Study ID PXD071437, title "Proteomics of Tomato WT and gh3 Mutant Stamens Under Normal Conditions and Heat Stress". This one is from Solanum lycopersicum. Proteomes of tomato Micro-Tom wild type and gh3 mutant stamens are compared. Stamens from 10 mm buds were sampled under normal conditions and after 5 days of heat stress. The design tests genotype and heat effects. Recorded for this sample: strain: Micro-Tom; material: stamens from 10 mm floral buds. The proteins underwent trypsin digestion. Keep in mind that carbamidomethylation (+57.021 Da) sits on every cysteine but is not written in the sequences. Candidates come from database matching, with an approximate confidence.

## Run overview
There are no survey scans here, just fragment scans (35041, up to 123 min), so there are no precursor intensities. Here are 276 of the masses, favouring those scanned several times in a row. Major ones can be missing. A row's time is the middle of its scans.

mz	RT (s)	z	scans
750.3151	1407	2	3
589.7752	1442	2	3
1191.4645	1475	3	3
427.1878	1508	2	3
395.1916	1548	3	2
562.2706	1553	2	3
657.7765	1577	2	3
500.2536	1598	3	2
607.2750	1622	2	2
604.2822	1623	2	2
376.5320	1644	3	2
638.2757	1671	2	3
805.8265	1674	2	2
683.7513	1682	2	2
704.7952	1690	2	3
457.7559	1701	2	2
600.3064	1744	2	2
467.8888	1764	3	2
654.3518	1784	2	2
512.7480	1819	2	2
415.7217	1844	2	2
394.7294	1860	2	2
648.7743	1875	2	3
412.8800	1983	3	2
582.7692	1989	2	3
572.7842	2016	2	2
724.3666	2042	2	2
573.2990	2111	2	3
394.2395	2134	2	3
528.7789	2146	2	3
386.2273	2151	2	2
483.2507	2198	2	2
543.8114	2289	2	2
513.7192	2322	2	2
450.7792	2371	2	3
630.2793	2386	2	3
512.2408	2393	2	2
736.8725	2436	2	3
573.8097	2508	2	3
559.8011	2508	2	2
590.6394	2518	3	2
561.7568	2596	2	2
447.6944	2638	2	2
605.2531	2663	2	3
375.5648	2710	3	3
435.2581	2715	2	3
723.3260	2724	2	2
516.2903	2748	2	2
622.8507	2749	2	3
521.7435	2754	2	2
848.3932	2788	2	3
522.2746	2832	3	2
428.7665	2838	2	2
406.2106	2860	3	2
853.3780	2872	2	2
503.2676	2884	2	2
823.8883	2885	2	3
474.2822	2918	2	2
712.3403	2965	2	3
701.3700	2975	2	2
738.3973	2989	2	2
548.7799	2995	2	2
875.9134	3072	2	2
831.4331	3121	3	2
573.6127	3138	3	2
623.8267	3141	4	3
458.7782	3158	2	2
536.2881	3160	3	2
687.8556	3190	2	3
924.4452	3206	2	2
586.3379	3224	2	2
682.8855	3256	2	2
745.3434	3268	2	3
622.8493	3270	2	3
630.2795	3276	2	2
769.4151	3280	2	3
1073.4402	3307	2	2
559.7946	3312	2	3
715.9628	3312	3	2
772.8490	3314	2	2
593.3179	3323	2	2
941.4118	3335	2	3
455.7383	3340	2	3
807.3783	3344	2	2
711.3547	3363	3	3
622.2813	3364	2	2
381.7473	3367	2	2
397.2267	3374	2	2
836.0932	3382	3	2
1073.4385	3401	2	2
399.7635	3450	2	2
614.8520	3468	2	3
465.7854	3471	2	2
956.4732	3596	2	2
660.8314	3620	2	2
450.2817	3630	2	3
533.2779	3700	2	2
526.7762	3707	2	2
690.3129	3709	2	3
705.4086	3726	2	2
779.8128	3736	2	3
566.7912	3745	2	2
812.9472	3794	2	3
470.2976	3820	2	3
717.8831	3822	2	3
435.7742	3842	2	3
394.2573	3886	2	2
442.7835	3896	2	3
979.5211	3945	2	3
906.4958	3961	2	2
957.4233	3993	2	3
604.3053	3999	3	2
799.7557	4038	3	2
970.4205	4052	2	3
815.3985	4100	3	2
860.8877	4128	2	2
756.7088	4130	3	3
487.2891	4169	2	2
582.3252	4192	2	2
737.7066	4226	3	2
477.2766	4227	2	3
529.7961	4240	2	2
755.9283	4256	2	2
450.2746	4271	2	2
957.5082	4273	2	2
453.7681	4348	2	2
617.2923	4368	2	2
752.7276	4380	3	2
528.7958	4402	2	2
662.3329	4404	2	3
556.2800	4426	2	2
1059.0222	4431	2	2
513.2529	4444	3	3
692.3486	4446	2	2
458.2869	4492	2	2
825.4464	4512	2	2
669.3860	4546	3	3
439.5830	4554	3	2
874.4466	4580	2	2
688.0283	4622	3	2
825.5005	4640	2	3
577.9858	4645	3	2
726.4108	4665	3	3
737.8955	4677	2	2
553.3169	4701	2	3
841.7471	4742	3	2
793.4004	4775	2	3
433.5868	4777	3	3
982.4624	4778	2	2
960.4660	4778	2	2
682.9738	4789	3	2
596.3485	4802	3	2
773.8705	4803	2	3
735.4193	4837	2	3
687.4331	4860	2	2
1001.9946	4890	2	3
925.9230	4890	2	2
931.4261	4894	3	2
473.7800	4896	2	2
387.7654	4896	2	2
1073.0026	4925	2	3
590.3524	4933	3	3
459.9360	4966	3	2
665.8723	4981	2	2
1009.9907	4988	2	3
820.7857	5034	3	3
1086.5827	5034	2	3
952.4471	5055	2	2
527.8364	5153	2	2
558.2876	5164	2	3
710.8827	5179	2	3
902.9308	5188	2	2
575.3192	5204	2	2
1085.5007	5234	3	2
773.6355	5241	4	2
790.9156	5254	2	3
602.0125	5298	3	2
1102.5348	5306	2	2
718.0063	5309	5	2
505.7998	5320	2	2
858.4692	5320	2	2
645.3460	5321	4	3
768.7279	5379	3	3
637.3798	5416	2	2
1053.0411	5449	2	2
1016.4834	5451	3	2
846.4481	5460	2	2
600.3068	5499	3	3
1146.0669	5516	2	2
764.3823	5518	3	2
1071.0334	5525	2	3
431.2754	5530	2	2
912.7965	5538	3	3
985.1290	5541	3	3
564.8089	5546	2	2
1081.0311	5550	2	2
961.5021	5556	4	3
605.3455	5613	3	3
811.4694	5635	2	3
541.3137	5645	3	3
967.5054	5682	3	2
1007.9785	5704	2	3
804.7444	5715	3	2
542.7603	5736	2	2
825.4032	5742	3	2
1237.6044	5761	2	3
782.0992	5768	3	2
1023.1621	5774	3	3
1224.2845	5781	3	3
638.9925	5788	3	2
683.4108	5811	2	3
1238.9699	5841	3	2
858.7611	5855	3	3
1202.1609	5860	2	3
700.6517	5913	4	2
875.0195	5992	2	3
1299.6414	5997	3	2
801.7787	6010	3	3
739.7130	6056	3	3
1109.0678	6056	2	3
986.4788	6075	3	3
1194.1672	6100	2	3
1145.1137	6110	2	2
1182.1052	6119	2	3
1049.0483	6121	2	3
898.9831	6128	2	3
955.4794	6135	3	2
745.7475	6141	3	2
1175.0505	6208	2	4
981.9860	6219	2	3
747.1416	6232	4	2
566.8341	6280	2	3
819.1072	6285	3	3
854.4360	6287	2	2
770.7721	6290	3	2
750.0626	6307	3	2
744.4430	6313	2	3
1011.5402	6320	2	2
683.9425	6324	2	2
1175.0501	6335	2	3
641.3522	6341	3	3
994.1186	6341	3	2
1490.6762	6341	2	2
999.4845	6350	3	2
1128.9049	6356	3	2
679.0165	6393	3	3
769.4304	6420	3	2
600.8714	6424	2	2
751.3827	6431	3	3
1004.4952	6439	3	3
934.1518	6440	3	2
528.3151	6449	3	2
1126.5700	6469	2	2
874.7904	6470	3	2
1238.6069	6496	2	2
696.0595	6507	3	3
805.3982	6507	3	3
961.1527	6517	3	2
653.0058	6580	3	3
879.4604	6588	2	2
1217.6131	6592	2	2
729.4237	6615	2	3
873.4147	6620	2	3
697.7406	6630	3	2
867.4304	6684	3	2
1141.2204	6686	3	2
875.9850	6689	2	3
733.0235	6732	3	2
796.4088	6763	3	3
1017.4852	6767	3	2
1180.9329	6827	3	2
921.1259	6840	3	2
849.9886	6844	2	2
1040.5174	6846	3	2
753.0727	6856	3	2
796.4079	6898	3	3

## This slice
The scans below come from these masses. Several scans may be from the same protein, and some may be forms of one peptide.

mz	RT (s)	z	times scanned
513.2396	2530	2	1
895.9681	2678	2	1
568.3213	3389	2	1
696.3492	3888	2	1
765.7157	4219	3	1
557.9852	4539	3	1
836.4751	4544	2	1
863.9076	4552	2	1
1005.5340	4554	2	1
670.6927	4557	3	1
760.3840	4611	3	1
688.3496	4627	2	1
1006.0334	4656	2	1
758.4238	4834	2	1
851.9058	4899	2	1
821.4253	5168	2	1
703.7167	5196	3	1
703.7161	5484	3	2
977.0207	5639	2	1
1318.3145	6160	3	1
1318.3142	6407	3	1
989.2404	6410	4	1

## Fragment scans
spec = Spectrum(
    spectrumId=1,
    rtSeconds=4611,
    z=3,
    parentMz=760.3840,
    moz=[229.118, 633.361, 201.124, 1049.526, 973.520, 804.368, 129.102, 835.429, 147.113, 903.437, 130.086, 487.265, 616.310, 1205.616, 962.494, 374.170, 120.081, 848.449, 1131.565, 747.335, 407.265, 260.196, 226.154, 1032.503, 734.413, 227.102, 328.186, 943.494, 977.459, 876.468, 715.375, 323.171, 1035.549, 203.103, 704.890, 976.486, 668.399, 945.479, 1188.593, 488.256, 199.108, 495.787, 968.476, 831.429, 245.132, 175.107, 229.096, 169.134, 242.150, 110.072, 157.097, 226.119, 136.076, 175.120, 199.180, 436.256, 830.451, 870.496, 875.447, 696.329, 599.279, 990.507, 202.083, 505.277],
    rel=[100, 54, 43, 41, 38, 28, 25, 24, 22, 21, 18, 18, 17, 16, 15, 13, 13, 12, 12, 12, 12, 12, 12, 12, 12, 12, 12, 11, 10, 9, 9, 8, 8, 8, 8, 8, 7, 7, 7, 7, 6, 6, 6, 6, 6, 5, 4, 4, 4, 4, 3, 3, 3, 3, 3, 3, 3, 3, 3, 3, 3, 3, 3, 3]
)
ID: VEVPKDFQMGVSNNTPEFLK (confident)
Labelled peaks: imm F (120.08), y1-H2O (129.10), y1-NH3 (130.09), y1 (147.11), int GV (157.10), int TP (199.11), a2 (201.12), int SN (202.08), int PK (226.15), int PE (227.10), b2 (229.12), y2 (260.20), b3 (328.19), int PEF (374.17), y3 (407.27), int PKDFQ (616.31), y5 (633.36), y6 (734.41), y7-NH3 (831.43), y7 (848.45), b8 (943.49), y8 (962.49), y17 2+ (976.49), y9-NH3 (1032.50), y9 (1049.53), y11-NH3 (1188.59), y11 (1205.62)

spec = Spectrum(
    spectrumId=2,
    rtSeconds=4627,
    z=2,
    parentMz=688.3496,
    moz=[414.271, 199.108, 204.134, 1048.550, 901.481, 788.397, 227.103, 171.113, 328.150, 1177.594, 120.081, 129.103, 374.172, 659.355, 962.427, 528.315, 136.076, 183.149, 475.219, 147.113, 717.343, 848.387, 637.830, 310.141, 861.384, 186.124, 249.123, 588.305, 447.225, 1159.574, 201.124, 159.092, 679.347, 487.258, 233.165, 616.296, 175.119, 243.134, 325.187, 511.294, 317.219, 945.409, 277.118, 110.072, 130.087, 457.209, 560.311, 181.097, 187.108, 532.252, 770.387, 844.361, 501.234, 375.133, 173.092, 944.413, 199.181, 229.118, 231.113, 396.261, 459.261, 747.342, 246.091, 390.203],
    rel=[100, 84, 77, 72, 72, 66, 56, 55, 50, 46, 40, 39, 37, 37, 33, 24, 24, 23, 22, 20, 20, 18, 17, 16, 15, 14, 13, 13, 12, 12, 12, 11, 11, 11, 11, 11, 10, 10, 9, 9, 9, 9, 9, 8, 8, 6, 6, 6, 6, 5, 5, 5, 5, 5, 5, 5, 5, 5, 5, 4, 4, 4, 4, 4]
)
ID: TPEFLEMNPIGK (confident)
Labelled peaks: imm F (120.08), y1-H2O (129.10), y1-NH3 (130.09), y1 (147.11), a2 (171.11), b2-H2O (181.10), y2-H2O (186.12), y2-NH3 (187.11), b2 (199.11), y2 (204.13), int PE (227.10), int LE (243.13), int MN (246.09), int EF-CO (249.12), int EF (277.12), b3-H2O (310.14), y3 (317.22), int NPI (325.19), b3 (328.15), int PEF (374.17), int EMN (375.13), int EFL (390.20), y4-H2O (396.26), y4 (414.27), a4 (447.23), b4-H2O (457.21), b4 (475.22), int PEFL (487.26), y5 (528.32), a5 (560.31), b5 (588.31), int PEFLE (616.30), y11 2+ (637.83), y6 (659.36), precursor-H2O 2+ (679.35), b6 (717.34), int PEFLEM (747.34), y7-H2O (770.39), y7 (788.40), b7 (848.39), y8 (901.48), b8-H2O (944.41), b8-NH3 (945.41), b8 (962.43), y9 (1048.55), y10-H2O (1159.57), y10 (1177.59)

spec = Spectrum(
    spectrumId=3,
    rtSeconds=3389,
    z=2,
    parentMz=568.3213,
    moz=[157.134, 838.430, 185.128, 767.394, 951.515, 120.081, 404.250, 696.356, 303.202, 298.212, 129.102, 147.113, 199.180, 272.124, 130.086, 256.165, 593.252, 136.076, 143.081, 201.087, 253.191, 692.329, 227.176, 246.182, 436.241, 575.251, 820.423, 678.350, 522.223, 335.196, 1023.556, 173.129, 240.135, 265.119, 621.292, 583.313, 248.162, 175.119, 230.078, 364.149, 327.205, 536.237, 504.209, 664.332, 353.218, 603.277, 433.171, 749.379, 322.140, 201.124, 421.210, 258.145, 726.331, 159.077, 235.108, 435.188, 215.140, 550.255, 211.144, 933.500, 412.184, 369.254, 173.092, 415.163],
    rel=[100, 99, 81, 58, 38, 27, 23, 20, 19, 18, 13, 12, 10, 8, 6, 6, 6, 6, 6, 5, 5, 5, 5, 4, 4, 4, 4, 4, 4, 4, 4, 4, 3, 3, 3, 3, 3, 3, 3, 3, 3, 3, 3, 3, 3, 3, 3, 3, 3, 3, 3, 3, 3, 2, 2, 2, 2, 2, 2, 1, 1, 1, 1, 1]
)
ID: ALIAAEYTGVK (confident)
Labelled peaks: y1-H2O (129.10), y1-NH3 (130.09), imm Y (136.08), int AA (143.08), y1 (147.11), a2 (157.13), int TG (159.08), int AE-CO (173.09), b2 (185.13), int LI-CO (199.18), int AE (201.09), int LI (227.18), int TGV-H2O (240.14), y2 (246.18), int IAA (256.17), int TGV (258.15), int YT (265.12), int AAE (272.12), b3 (298.21), y3 (303.20), int YTG (322.14), int AEY (364.15), b4 (369.25), y4 (404.25), int YTGV (421.21), int AAEY (435.19), y6-H2O (678.35), y6 (696.36), y7-H2O (749.38), y7 (767.39), y8-H2O (820.42), y8 (838.43), y9-H2O (933.50), y9 (951.52)

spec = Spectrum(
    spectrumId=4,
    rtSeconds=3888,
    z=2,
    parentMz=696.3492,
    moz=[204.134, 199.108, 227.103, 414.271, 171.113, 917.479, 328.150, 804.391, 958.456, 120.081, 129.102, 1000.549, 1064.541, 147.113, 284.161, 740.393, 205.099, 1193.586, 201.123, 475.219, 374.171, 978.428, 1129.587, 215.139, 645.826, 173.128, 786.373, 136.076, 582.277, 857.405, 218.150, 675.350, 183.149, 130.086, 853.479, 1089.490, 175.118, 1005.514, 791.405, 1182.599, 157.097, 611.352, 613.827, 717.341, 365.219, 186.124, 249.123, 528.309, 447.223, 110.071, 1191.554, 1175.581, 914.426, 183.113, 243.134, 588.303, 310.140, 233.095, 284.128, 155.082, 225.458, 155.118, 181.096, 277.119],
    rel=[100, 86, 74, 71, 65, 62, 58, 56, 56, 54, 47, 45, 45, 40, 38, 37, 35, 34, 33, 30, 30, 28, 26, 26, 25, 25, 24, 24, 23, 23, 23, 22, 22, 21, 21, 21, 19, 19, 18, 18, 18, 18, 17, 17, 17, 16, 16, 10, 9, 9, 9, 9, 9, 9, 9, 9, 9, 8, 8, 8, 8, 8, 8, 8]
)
Against scan 2, the neutral mass is about 16.00 Da heavier. Recurring here: scan 2's b3, b4, b5, b6, y1, y2, y4 and y5. Shifted by that mass: scan 2's b8 to 978.43, y6 to 675.35, y7 to 804.39, y8 to 917.48, y9 to 1064.54.
ID: TPEFLEM[Oxidation]NPIGK (confident)
Labelled peaks: imm F (120.08), y1-H2O (129.10), y1-NH3 (130.09), y1 (147.11), a2 (171.11), b2-H2O (181.10), y2-H2O (186.12), b2 (199.11), y2 (204.13), int LE-CO (215.14), int PE (227.10), int LE (243.13), int EF-CO (249.12), int EF (277.12), b3-H2O (310.14), b3 (328.15), int PEF (374.17), y4 (414.27), a4 (447.22), b4 (475.22), y5 (528.31), b5 (588.30), y6-CH4SO (611.35), y11-CH4SO 2+ (613.83), y11 2+ (645.83), y6 (675.35), b6 (717.34), y7-CH4SO (740.39), y7-H2O (786.37), y7 (804.39), y8-CH4SO (853.48), b8-CH4SO (914.43), y8 (917.48), b8 (978.43), y9-CH4SO (1000.55), y9 (1064.54), y10-CH4SO (1129.59), y10-H2O (1175.58), y10 (1193.59)
Looks chimeric with: LSTMTAEEYFAK (2+, m/z 695.83): b2 (201.12), y2 (218.15), y3 (365.22), y7 (857.41), y8 (958.46), y9 (1089.49)

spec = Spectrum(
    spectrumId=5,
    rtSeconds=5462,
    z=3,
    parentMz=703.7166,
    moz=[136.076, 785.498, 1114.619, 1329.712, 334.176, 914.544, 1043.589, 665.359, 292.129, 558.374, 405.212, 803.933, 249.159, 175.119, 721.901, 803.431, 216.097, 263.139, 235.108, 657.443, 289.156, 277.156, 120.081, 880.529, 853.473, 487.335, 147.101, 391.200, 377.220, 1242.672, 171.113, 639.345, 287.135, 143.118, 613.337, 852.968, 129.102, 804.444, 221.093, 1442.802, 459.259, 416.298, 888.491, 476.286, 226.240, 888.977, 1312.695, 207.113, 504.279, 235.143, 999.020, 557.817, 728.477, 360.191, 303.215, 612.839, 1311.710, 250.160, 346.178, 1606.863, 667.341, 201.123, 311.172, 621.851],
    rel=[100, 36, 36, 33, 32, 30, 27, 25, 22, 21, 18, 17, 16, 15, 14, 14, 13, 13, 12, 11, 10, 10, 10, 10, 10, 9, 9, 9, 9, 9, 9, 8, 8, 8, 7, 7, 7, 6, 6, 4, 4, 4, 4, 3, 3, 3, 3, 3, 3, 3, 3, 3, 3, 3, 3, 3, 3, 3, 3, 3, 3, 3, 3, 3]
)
ID: LGYAVYISQAEEGAVAALKR (confident)
Labelled peaks: imm Y (136.08), a2 (143.12), b2 (171.11), y1 (175.12), int IS (201.12), int YA-CO (207.11), int SQ (216.10), int GY (221.09), int YA (235.11), int VY-CO (235.14), int YI-CO (249.16), int VY (263.14), int YI (277.16), int SQA (287.14), int GYA (292.13), y2 (303.22), b3 (334.18), a4 (377.22), int GYAV (391.20), b4 (405.21), y3 (416.30), a5 (476.29), y4 (487.34), b5 (504.28), y11 2+ (557.82), y5 (558.37), y12-H2O 2+ (612.84), y12-NH3 2+ (613.34), y12 2+ (621.85), y6 (657.44), y13 2+ (665.36), b6 (667.34), y14 2+ (721.90), y7 (728.48), y8 (785.50), y15 2+ (803.43), y15 2+ iso1 (803.93), y16 2+ (852.97), y16 2+ iso1 (853.47), y17 2+ (888.49), y9 (914.54), y10 (1043.59), y11 (1114.62), y12 (1242.67), y13-H2O (1311.71), y13-NH3 (1312.70), y13 (1329.71), y14 (1442.80)

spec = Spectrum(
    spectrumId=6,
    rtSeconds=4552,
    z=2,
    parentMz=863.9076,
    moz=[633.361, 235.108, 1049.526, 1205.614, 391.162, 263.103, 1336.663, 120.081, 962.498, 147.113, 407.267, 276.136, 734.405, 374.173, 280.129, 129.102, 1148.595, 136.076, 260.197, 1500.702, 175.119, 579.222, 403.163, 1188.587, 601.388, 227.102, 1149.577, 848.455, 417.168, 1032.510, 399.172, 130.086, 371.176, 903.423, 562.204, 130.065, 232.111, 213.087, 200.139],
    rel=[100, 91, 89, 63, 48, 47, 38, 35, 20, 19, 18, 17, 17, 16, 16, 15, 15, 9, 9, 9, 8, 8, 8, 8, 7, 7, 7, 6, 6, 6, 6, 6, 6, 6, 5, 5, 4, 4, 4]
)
Compared with scan 1, this peptide measures about 552.33 Da lighter. Shared peaks include that scan's y2, y3, y5, y6, y7, y8, y9 and y11. Shifted by that mass: scan 1's b8 to 391.16 (b3 here).
ID: DFQMGVSNNTPEFLK (confident)
Labelled peaks: imm F (120.08), y1-H2O (129.10), y1-NH3 (130.09), y1 (147.11), int PE (227.10), a2 (235.11), y2 (260.20), b2 (263.10), int FQ (276.14), int PEF (374.17), b3 (391.16), y3 (407.27), b5 (579.22), y5 (633.36), y6 (734.41), y7 (848.46), y8 (962.50), y9-NH3 (1032.51), y9 (1049.53), y10 (1148.60), y11-NH3 (1188.59), y11 (1205.61), y12 (1336.66)

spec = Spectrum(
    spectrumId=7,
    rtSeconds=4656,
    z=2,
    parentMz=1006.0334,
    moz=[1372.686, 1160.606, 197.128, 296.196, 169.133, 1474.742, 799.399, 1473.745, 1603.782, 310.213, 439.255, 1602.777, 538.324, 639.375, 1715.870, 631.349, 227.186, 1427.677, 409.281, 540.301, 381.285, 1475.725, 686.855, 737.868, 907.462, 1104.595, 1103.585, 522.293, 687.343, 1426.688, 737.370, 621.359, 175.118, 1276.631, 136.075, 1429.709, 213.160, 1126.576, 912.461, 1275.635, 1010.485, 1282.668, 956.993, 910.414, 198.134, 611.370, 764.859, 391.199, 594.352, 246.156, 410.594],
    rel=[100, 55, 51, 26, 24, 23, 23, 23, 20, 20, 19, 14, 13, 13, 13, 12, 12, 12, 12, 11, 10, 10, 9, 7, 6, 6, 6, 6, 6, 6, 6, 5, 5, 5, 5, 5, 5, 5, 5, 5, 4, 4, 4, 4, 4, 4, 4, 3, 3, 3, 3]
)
ID: VPVLETPDGPVFESNAIAR (confident)
Labelled peaks: a2 (169.13), y1 (175.12), b2 (197.13), int VL (213.16), y2 (246.16), b3 (296.20), int PVL (310.21), a4 (381.29), b4 (409.28), int PVLE (439.26), b5 (538.32), int PVLET (540.30), b6-H2O (621.36), y6 (631.35), b6 (639.38), y14 2+ (737.37), y14 2+ iso1 (737.87), y8 (907.46), y10 (1103.59), b11 (1104.60), y11 (1160.61), y12 (1275.64), y12 iso1 (1276.63), y13 (1372.69), y14 (1473.75), y14 iso1 (1474.74), y15 (1602.78), y15 iso1 (1603.78), y16 (1715.87)

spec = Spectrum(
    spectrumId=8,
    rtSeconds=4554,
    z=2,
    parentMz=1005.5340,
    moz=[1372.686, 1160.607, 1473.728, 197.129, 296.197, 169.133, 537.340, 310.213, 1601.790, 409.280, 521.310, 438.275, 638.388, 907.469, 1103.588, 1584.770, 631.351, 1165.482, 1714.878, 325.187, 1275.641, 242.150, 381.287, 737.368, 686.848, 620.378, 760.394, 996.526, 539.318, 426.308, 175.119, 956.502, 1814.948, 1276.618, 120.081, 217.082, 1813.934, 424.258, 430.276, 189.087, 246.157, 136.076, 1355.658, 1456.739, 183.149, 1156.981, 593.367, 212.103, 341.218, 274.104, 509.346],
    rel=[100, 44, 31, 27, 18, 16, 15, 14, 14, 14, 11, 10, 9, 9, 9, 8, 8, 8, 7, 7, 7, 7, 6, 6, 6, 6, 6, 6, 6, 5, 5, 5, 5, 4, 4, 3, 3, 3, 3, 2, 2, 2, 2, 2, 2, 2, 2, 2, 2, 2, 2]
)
ID: VPVLQTPDGPVFESNAIAR (confident)
Labelled peaks: imm F (120.08), a2 (169.13), y1 (175.12), int ES-CO (189.09), b2 (197.13), int ES (217.08), int LQ (242.15), y2 (246.16), b3 (296.20), int PVL (310.21), int VLQ (341.22), a4 (381.29), b4 (409.28), y4 (430.28), int PVLQ (438.28), a5 (509.35), b5 (537.34), int PVLQT (539.32), b6-H2O (620.38), y6 (631.35), b6 (638.39), y13 2+ (686.85), y14 2+ (737.37), y7 (760.39), y8 (907.47), precursor-H2O 2+ (996.53), y11 (1160.61), y12 (1275.64), y13-NH3 (1355.66), y13 (1372.69), y14 (1473.73), y15-NH3 (1584.77), y15 (1601.79), y16 (1714.88), y17 (1813.93), y17 iso1 (1814.95)

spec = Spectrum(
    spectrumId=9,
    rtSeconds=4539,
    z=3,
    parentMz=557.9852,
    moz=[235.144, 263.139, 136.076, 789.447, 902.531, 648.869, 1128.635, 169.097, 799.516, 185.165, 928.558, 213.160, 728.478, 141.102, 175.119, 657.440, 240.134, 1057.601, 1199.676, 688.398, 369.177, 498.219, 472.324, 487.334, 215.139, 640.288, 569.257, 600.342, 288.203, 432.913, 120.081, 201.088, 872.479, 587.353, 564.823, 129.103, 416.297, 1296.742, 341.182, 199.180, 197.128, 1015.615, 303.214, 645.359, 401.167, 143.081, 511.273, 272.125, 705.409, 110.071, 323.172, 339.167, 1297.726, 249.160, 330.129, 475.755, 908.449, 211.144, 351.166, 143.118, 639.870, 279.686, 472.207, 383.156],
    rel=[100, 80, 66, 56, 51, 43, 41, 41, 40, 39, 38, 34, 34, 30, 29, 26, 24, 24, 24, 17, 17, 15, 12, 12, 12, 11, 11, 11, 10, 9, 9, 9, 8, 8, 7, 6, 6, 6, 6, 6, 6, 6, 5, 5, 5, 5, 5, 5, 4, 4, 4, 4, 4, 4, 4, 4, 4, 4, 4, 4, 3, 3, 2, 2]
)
ID: VYIPAAEEAAVAALKR (confident)
Labelled peaks: imm Y (136.08), int PA-CO (141.10), int AA (143.08), int PA (169.10), y1 (175.12), int AE (201.09), int IP (211.14), a2 (235.14), int PAA (240.13), b2 (263.14), int AAE (272.13), y5 2+ (279.69), y2 (303.21), int AEE (330.13), int PAAE (369.18), int AAEE (401.17), y3 (416.30), y13 3+ (432.91), y4 (487.33), int PAAEE (498.22), y11 2+ (564.82), int PAAEEA (569.26), y12 2+ (600.34), y13 2+ (648.87), y6 (657.44), y14 2+ (705.41), y7 (728.48), y8 (799.52), y9 (928.56), y10 (1057.60), y11 (1128.64), y12 (1199.68)
Looks chimeric with: VLITTDLLAR (2+, m/z 557.84): b2 (213.16), y4 (472.32), y5 (587.35), y6 (688.40), y7 (789.45), y8 (902.53), y9 (1015.62)

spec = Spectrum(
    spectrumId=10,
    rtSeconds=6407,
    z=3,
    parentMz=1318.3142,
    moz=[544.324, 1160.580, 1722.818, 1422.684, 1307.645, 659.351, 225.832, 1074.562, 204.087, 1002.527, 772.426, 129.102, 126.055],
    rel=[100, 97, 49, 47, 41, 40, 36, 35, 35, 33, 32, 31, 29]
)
ID: TKPNNPLFGSSLIEYAQIEQWNDFSATEIDANIAR (tentative)
Labelled peaks: y5 (544.32), y6 (659.35), y7 (772.43), y9 (1002.53), y11 (1160.58), y12 (1307.65), y13 (1422.68), y15 (1722.82)

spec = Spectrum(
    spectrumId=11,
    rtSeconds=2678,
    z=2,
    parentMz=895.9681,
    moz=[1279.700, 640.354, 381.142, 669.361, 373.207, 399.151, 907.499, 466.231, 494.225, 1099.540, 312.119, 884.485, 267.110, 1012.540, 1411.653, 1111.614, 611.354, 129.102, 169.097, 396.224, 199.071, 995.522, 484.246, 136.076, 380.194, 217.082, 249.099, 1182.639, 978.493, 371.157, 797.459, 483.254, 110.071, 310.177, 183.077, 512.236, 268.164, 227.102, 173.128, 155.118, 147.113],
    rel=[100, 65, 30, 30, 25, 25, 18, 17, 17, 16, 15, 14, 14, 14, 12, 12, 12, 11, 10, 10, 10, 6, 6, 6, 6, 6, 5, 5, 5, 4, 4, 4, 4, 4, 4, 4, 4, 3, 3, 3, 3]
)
ID: [Gln->pyro-Glu]-QAESIPAVQSKPAQPEK (confident)
Labelled peaks: y1-H2O (129.10), y1 (147.11), int PA (169.10), b2 (183.08), int ES-H2O (199.07), int ES (217.08), int PE (227.10), int PAV (268.16), b3 (312.12), a4 (371.16), y3 (373.21), b4-H2O (381.14), int PAVQ (396.22), b4 (399.15), y4-H2O (483.25), y4-NH3 (484.25), b5-H2O (494.23), b5 (512.24), int PAVQSK (611.35), y12 2+ (640.35), y6 (669.36), y7 (797.46), y8 (884.49), y9-NH3 (995.52), y9 (1012.54), y10 (1111.61), y11 (1182.64), y12 (1279.70)

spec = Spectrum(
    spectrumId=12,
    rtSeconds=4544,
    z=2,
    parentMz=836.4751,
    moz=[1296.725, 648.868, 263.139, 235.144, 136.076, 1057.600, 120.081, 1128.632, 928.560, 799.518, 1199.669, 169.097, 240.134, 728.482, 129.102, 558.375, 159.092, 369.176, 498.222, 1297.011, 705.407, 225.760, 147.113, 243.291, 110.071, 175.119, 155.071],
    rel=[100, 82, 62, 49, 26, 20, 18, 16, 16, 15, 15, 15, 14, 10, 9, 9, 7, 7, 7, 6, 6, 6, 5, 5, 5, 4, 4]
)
The same neutral mass as scan 9, at another charge and at about the same time. Recurring here: that scan's y7, y8, y9, y10, y11, y12, y13 2+ and y14 2+.
ID: VYIPAAEEAAVAALKR (confident)
Labelled peaks: imm Y (136.08), int PA (169.10), y1 (175.12), a2 (235.14), int PAA (240.13), b2 (263.14), int PAAE (369.18), int PAAEE (498.22), y5 (558.38), y13 2+ (648.87), y14 2+ (705.41), y7 (728.48), y8 (799.52), y9 (928.56), y10 (1057.60), y11 (1128.63), y12 (1199.67), y13 (1296.73)

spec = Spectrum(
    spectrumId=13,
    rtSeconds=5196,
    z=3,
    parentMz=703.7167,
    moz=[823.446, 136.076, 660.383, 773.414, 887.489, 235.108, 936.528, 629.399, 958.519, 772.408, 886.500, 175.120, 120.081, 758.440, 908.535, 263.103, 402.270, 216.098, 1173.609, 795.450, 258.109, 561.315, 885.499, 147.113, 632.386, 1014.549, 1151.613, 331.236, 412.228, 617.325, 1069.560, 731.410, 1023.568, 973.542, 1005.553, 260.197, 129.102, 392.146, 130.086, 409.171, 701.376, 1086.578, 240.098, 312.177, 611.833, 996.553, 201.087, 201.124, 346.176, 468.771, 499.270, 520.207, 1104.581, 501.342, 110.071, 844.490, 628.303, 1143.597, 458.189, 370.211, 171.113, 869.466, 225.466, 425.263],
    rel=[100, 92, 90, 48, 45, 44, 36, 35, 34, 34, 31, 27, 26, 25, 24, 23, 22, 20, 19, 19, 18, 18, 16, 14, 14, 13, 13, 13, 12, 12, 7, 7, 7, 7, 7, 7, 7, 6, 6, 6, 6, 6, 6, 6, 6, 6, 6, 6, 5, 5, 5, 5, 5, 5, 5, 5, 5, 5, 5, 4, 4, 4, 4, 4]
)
ID: RLGYAVYISQAEEGAVAALK (confident)
Labelled peaks: y1-H2O (129.10), y1-NH3 (130.09), imm Y (136.08), y1 (147.11), int LG (171.11), int AE (201.09), int IS (201.12), int SQ (216.10), int YA (235.11), int EGA-H2O (240.10), int EGA (258.11), y2 (260.20), y3 (331.24), y4 (402.27), b7 2+ (412.23), int QAEE (458.19), b8 2+ (468.77), y5 (501.34), b5 (561.32), b11 2+ (611.83), y7 (629.40), a6 (632.39), b6 (660.38), y8 (758.44), a7 (795.45), b7 (823.45), y9-H2O (869.47), y9 (887.49), a8 (908.54), b8 (936.53), y10 (958.52), b9-H2O (1005.55), b9 (1023.57), y11-NH3 (1069.56), y11 (1086.58), b10 (1151.61), y12 (1173.61)

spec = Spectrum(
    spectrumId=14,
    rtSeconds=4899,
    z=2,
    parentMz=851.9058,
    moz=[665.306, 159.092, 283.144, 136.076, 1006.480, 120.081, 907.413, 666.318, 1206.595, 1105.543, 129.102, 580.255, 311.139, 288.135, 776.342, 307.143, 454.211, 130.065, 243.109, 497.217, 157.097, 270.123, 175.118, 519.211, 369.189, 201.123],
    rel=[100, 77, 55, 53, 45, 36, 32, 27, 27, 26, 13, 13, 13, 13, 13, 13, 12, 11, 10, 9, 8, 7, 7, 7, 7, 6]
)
ID: YFWTVVNQPNFCK (confident)
Labelled peaks: imm F (120.08), y1-H2O (129.10), imm Y (136.08), imm W (159.09), int TV (201.12), int NQ (243.11), int WT-H2O (270.12), a2 (283.14), int WT (288.14), y2 (307.14), b2 (311.14), y3 (454.21), b3 (497.22), b4-H2O (580.26), y5 (665.31), y6-NH3 (776.34), y7 (907.41), y8 (1006.48), y9 (1105.54), y10 (1206.60)

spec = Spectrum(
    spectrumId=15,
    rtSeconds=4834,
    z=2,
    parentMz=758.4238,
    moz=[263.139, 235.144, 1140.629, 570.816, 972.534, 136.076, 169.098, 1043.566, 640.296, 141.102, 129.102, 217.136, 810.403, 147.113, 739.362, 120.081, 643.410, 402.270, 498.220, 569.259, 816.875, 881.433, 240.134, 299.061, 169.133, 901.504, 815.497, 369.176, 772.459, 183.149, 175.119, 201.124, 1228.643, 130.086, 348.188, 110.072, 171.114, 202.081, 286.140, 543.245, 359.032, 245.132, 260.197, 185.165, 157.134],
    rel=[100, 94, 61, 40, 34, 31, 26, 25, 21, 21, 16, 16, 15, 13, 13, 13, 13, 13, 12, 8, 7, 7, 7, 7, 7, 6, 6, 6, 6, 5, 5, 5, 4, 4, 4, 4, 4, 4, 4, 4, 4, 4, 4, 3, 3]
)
Relative to scan 9, the neutral mass is about 156.10 Da lighter. Recurring here: that scan's b2. Shifted by that mass: that scan's y2 to 147.11 (y1 here), y3 to 260.20 (y2 here), y8 to 643.41 (y7 here), y9 to 772.46 (y8 here), y10 to 901.50 (y9 here).
ID: VYIPAAEEAAVAALK (confident)
Labelled peaks: y1-H2O (129.10), y1-NH3 (130.09), imm Y (136.08), int PA-CO (141.10), y1 (147.11), int PA (169.10), int AV (171.11), a2 (235.14), int PAA (240.13), y2 (260.20), b2 (263.14), int PAAE (369.18), y4 (402.27), int PAAEE (498.22), int PAAEEA (569.26), y12 2+ (570.82), y7 (643.41), y8 (772.46), y9 (901.50), y10 (972.53), y11 (1043.57), y12 (1140.63)

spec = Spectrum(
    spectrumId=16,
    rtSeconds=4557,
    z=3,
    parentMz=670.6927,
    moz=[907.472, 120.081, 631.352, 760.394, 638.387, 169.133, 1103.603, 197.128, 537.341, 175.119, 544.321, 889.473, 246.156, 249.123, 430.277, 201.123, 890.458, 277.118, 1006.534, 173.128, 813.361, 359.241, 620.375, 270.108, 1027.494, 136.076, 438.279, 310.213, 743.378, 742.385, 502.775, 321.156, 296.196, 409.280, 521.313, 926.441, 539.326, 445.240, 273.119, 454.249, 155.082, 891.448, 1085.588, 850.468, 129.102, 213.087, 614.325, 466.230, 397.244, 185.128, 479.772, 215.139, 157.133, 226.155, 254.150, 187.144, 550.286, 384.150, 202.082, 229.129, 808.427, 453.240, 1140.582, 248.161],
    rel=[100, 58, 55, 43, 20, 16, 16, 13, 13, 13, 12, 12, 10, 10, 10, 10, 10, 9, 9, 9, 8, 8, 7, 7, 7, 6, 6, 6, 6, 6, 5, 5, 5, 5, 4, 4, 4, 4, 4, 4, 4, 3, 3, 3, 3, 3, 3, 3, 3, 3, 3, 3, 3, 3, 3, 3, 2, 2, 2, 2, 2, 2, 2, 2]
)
The same neutral mass as scan 8, at another charge and at about the same time. Shared peaks include scan 8's b4, b5, b6, y1, y2, y4, y6 and y7.
ID: VPVLQTPDGPVFESNAIAR (confident)
Labelled peaks: imm F (120.08), int GP (155.08), int AI-CO (157.13), a2 (169.13), y1 (175.12), int AI (185.13), b2 (197.13), int SN (202.08), int PD (213.09), y2-NH3 (229.13), y2 (246.16), int FE-CO (249.12), int GPV (254.15), int PDG (270.11), int SNA (273.12), int FE (277.12), b3 (296.20), int PVL (310.21), y3 (359.24), b4 (409.28), y4 (430.28), int PDGPV (466.23), b5 (537.34), y5 (544.32), y6-NH3 (614.33), b6-H2O (620.38), y6 (631.35), b6 (638.39), y7-H2O (742.39), y7 (760.39), b8 (850.47), b9-H2O (889.47), b9-NH3 (890.46), y9 (1006.53), b11-H2O (1085.59), b11 (1103.60)
Looks chimeric with: SLLTISSEFDTK (2+, m/z 670.85): b2 (201.12), y2 (248.16), y7 (813.36), y8 (926.44), y9 (1027.49), y10 (1140.58)

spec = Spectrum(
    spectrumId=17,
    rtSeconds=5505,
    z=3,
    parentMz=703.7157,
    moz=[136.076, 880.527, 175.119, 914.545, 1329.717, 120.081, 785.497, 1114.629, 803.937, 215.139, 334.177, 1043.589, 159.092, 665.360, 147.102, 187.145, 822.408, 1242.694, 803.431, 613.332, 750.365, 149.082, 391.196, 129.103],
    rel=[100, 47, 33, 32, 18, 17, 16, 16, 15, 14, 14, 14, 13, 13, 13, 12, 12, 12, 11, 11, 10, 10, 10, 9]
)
The same precursor as scan 5. Shared peaks include scan 5's y8, y9, y10, y11, y12, y13, y13 2+ and y15 2+.
ID: LGYAVYISQAEEGAVAALKR (fairly confident)
Labelled peaks: imm Y (136.08), y1 (175.12), b3 (334.18), int GYAV (391.20), y12-NH3 2+ (613.33), y13 2+ (665.36), y8 (785.50), y15 2+ (803.43), y15 2+ iso1 (803.94), y9 (914.55), y10 (1043.59), y11 (1114.63), y12 (1242.69), y13 (1329.72)

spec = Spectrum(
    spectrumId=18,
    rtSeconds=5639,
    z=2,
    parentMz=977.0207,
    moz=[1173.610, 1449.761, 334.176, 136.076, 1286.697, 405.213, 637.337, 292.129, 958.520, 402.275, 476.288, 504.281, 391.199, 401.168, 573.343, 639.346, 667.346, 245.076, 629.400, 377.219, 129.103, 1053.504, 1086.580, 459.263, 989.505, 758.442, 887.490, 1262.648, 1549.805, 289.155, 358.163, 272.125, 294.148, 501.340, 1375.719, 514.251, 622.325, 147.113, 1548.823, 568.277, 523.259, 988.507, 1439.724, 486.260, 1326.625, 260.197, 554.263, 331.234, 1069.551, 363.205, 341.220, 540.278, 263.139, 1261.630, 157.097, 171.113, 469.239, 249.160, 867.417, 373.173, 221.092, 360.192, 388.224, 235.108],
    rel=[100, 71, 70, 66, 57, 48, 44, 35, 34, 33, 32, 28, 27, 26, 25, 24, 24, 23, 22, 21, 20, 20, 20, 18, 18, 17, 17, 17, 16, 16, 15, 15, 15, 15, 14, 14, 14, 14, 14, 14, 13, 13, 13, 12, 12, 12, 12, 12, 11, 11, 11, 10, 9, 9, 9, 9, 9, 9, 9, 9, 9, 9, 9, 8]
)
Relative to scan 17, the neutral mass is about 156.10 Da lighter. Shared peaks include scan 17's b3. Moved by the same mass: scan 17's y8 to 629.40 (y7 here), y9 to 758.44 (y8 here), y10 to 887.49 (y9 here), y11 to 958.52 (y10 here), y12 to 1086.58 (y11 here).
ID: LGYAVYISQAEEGAVAALK (confident)
Labelled peaks: y1-H2O (129.10), imm Y (136.08), y1 (147.11), b2 (171.11), int GY (221.09), int YA (235.11), y2 (260.20), int VY (263.14), int GYA (292.13), y3 (331.23), b3 (334.18), a4 (377.22), int GYAV (391.20), y4 (402.28), b4 (405.21), a5 (476.29), y5 (501.34), b5 (504.28), y7 (629.40), b6 (667.35), y8 (758.44), y9 (887.49), y10 (958.52), y11-NH3 (1069.55), y11 (1086.58), y12 (1173.61), y13 (1286.70), y14 (1449.76), y15 (1548.82)
Looks chimeric with: GVDEILCISVNDPFVM[Oxidation]K (2+, m/z 976.48): b2 (157.10), b3 (272.13), y2 (294.15), b4 (401.17), b5 (514.25), y5 (637.34)

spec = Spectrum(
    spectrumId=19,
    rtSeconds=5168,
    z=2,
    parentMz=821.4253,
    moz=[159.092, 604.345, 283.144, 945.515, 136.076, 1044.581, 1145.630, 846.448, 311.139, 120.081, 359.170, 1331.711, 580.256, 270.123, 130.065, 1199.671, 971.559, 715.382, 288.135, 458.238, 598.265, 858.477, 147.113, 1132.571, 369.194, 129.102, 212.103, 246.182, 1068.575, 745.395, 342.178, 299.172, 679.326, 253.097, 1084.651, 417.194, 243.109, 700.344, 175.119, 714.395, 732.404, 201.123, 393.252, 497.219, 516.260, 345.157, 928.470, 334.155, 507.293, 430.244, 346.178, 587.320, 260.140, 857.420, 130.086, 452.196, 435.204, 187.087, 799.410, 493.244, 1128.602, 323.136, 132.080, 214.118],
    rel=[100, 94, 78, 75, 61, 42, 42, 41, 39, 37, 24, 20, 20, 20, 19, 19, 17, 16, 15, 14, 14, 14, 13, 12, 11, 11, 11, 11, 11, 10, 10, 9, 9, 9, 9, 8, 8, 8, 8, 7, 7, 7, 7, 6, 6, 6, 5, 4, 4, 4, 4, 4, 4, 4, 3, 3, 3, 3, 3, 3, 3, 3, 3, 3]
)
ID: YFWTVVNQPNFVK (confident)
Labelled peaks: imm F (120.08), y1-H2O (129.10), y1-NH3 (130.09), imm Y (136.08), y1 (147.11), imm W (159.09), int TV (201.12), int PN (212.10), int VN (214.12), int NQ (243.11), y2 (246.18), int WT-CO (260.14), int WT-H2O (270.12), a2 (283.14), int WT (288.14), b2 (311.14), int FW (334.16), int VNQ (342.18), int PNF (359.17), y3 (393.25), int FWT-H2O (417.19), int FWT (435.20), int PNFV (458.24), b3 (497.22), y4 (507.29), b4-H2O (580.26), y5-NH3 (587.32), b4 (598.27), y5 (604.35), b5-H2O (679.33), y6-NH3 (715.38), y6 (732.40), y7 (846.45), y8 (945.52), y9 (1044.58), y10-NH3 (1128.60), y10 (1145.63), y11 (1331.71)

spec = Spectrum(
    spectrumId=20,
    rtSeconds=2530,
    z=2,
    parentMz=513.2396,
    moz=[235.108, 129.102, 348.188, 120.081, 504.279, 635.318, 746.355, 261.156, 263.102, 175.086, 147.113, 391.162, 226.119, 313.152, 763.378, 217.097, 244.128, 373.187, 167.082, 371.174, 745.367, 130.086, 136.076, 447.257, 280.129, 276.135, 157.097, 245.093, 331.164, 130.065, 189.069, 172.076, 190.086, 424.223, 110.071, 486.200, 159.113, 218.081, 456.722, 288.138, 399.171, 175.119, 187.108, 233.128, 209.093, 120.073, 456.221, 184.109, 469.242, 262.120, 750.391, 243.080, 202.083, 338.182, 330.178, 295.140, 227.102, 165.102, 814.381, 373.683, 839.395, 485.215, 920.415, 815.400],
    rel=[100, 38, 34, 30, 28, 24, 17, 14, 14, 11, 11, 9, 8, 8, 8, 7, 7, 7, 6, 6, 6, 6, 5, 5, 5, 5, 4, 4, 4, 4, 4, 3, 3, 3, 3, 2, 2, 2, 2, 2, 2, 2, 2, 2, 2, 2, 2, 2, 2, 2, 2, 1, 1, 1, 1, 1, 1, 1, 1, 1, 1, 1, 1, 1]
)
ID: DFQMGVSNK (confident)
Labelled peaks: imm F (120.08), y1-H2O (129.10), y1-NH3 (130.09), y1 (147.11), int GV (157.10), int VS-CO (159.11), int VS (187.11), int MG (189.07), int SN (202.08), a2 (235.11), y2-NH3 (244.13), b2-H2O (245.09), y2 (261.16), b2 (263.10), int FQ (276.14), int MGV (288.14), y3-H2O (330.18), y3-NH3 (331.16), y3 (348.19), y7-H2O 2+ (373.19), y7-NH3 2+ (373.68), b3 (391.16), y4 (447.26), y5 (504.28), y6 (635.32), y7-H2O (745.37), y7-NH3 (746.36), y7 (763.38)

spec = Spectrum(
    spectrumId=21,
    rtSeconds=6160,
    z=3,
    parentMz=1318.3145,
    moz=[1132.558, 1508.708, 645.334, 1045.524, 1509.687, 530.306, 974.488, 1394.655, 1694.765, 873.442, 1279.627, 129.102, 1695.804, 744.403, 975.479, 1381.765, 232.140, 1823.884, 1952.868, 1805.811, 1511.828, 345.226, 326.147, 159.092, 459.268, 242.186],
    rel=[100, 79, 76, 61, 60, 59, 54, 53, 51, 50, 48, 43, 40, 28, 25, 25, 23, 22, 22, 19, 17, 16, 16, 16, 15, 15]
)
ID: LKPNNPLFGSSLIEYSQIEQWNDFSATEVDANIGR (fairly confident)
Labelled peaks: imm W (159.09), y2 (232.14), b2 (242.19), int PNN (326.15), y3 (345.23), y4 (459.27), y5 (530.31), y6 (645.33), y7 (744.40), y8 (873.44), y9 (974.49), y10 (1045.52), y11 (1132.56), y12 (1279.63), b13 (1381.77), y13 (1394.66), y14 (1508.71), y15 (1694.77), y16-NH3 (1805.81)

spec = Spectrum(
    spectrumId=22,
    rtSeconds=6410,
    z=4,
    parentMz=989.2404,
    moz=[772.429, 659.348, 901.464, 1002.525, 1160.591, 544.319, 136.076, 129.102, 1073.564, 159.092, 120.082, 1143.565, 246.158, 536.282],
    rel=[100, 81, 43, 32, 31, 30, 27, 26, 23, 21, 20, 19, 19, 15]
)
ID: TKPNNPLFGSSLIEYAQIEQWNDFSATEIDANIAR selected as M+1 (fairly confident)
Labelled peaks: imm F (120.08), imm Y (136.08), imm W (159.09), y2 (246.16), int PNNPL (536.28), y5 (544.32), y6 (659.35), y7 (772.43), y8 (901.46), y9 (1002.53), y10 (1073.56), b11 (1143.57), y11 (1160.59)

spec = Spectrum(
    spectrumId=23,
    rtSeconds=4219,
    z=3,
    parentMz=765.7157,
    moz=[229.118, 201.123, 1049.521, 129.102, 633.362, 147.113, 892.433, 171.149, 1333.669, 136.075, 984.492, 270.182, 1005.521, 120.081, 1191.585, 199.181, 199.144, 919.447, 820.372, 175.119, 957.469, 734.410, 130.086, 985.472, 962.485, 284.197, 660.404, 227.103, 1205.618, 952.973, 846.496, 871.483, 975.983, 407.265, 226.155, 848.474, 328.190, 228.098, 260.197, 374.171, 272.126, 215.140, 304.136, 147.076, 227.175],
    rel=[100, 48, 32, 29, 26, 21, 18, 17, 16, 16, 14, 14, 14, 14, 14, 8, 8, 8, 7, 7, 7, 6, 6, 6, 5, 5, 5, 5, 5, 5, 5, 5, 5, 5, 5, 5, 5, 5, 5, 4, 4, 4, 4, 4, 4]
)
Relative to scan 1, the neutral mass is about 16.00 Da heavier. Recurring here: that scan's y1, y2, y3, y5, y6, y8, y9 and y11. Shifted by that mass, divided by the ion's charge: that scan's y17 2+ to 984.49.
ID: VEVPKDFQM[Oxidation]GVSNNTPEFLK (confident)
Labelled peaks: imm F (120.08), y1-H2O (129.10), y1-NH3 (130.09), y1 (147.11), a2 (201.12), int PK (226.16), int PE (227.10), b2 (229.12), y2 (260.20), int M[Oxidation]GV (304.14), b3 (328.19), int PEF (374.17), y3 (407.27), y5 (633.36), y6 (734.41), y8 (962.49), y17 2+ (984.49), y9 (1049.52), y11 (1205.62)

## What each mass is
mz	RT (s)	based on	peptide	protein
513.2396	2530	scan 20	DFQMGVSNK	Uncharacterized protein (A0A3Q7GQM4)
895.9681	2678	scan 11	[Gln->pyro-Glu]-QAESIPAVQSKPAQPEK	Uncharacterized protein (A0A3Q7GQM4)
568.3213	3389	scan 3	ALIAAEYTGVK	Uncharacterized protein (A0A3Q7GQM4)
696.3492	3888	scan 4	TPEFLEM[Oxidation]NPIGK	Uncharacterized protein (A0A3Q7GQM4)
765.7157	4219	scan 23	VEVPKDFQM[Oxidation]GVSNNTPEFLK	a variant or close relative of Uncharacterized protein (A0A3Q7GQM4)
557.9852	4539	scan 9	VYIPAAEEAAVAALKR	a variant or close relative of Uncharacterized protein (A0A3Q7GQM4)
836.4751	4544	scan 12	VYIPAAEEAAVAALKR	a variant or close relative of Uncharacterized protein (A0A3Q7GQM4)
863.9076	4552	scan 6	DFQMGVSNNTPEFLK	a variant or close relative of Uncharacterized protein (A0A3Q7GQM4)
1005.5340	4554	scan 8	VPVLQTPDGPVFESNAIAR	Uncharacterized protein (A0A3Q7GQM4)
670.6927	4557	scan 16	VPVLQTPDGPVFESNAIAR	Uncharacterized protein (A0A3Q7GQM4)
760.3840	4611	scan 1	VEVPKDFQMGVSNNTPEFLK	a variant or close relative of Uncharacterized protein (A0A3Q7GQM4)
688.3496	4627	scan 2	TPEFLEMNPIGK	Uncharacterized protein (A0A3Q7GQM4)
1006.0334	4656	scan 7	VPVLETPDGPVFESNAIAR	Uncharacterized protein (A0A3Q7GQM4) (or a close relative)
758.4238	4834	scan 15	VYIPAAEEAAVAALK	a variant or close relative of Uncharacterized protein (A0A3Q7GQM4)
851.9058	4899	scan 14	YFWTVVNQPNFCK	a variant or close relative of Uncharacterized protein (A0A3Q7GQM4)
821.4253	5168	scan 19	YFWTVVNQPNFVK	Uncharacterized protein (A0A3Q7GQM4)
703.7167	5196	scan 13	RLGYAVYISQAEEGAVAALK	Uncharacterized protein (A0A3Q7GQM4)
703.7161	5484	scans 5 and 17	LGYAVYISQAEEGAVAALKR	Uncharacterized protein (A0A3Q7GQM4)
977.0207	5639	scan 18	LGYAVYISQAEEGAVAALK	Uncharacterized protein (A0A3Q7GQM4)
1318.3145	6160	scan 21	LKPNNPLFGSSLIEYSQIEQWNDFSATEVDANIGR	a variant or close relative of Uncharacterized protein (A0A3Q7GQM4)
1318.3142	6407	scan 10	TKPNNPLFGSSLIEYAQIEQWNDFSATEIDANIAR (uncertain)	Uncharacterized protein (A0A3Q7GQM4), if the peptide is right
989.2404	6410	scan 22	TKPNNPLFGSSLIEYAQIEQWNDFSATEIDANIAR selected as M+1	Uncharacterized protein (A0A3Q7GQM4)

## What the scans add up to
- Scans 1, 2, 3, 4, 5, 6, 7, 8, 9, 11, 12, 13, 14, 15, 16, 17, 18, 19, 20, 21, 22 and 23: 17 peptides of Uncharacterized protein (LOC101248107, A0A3Q7GQM4) or of its close relatives. Scan 10 may belong here too.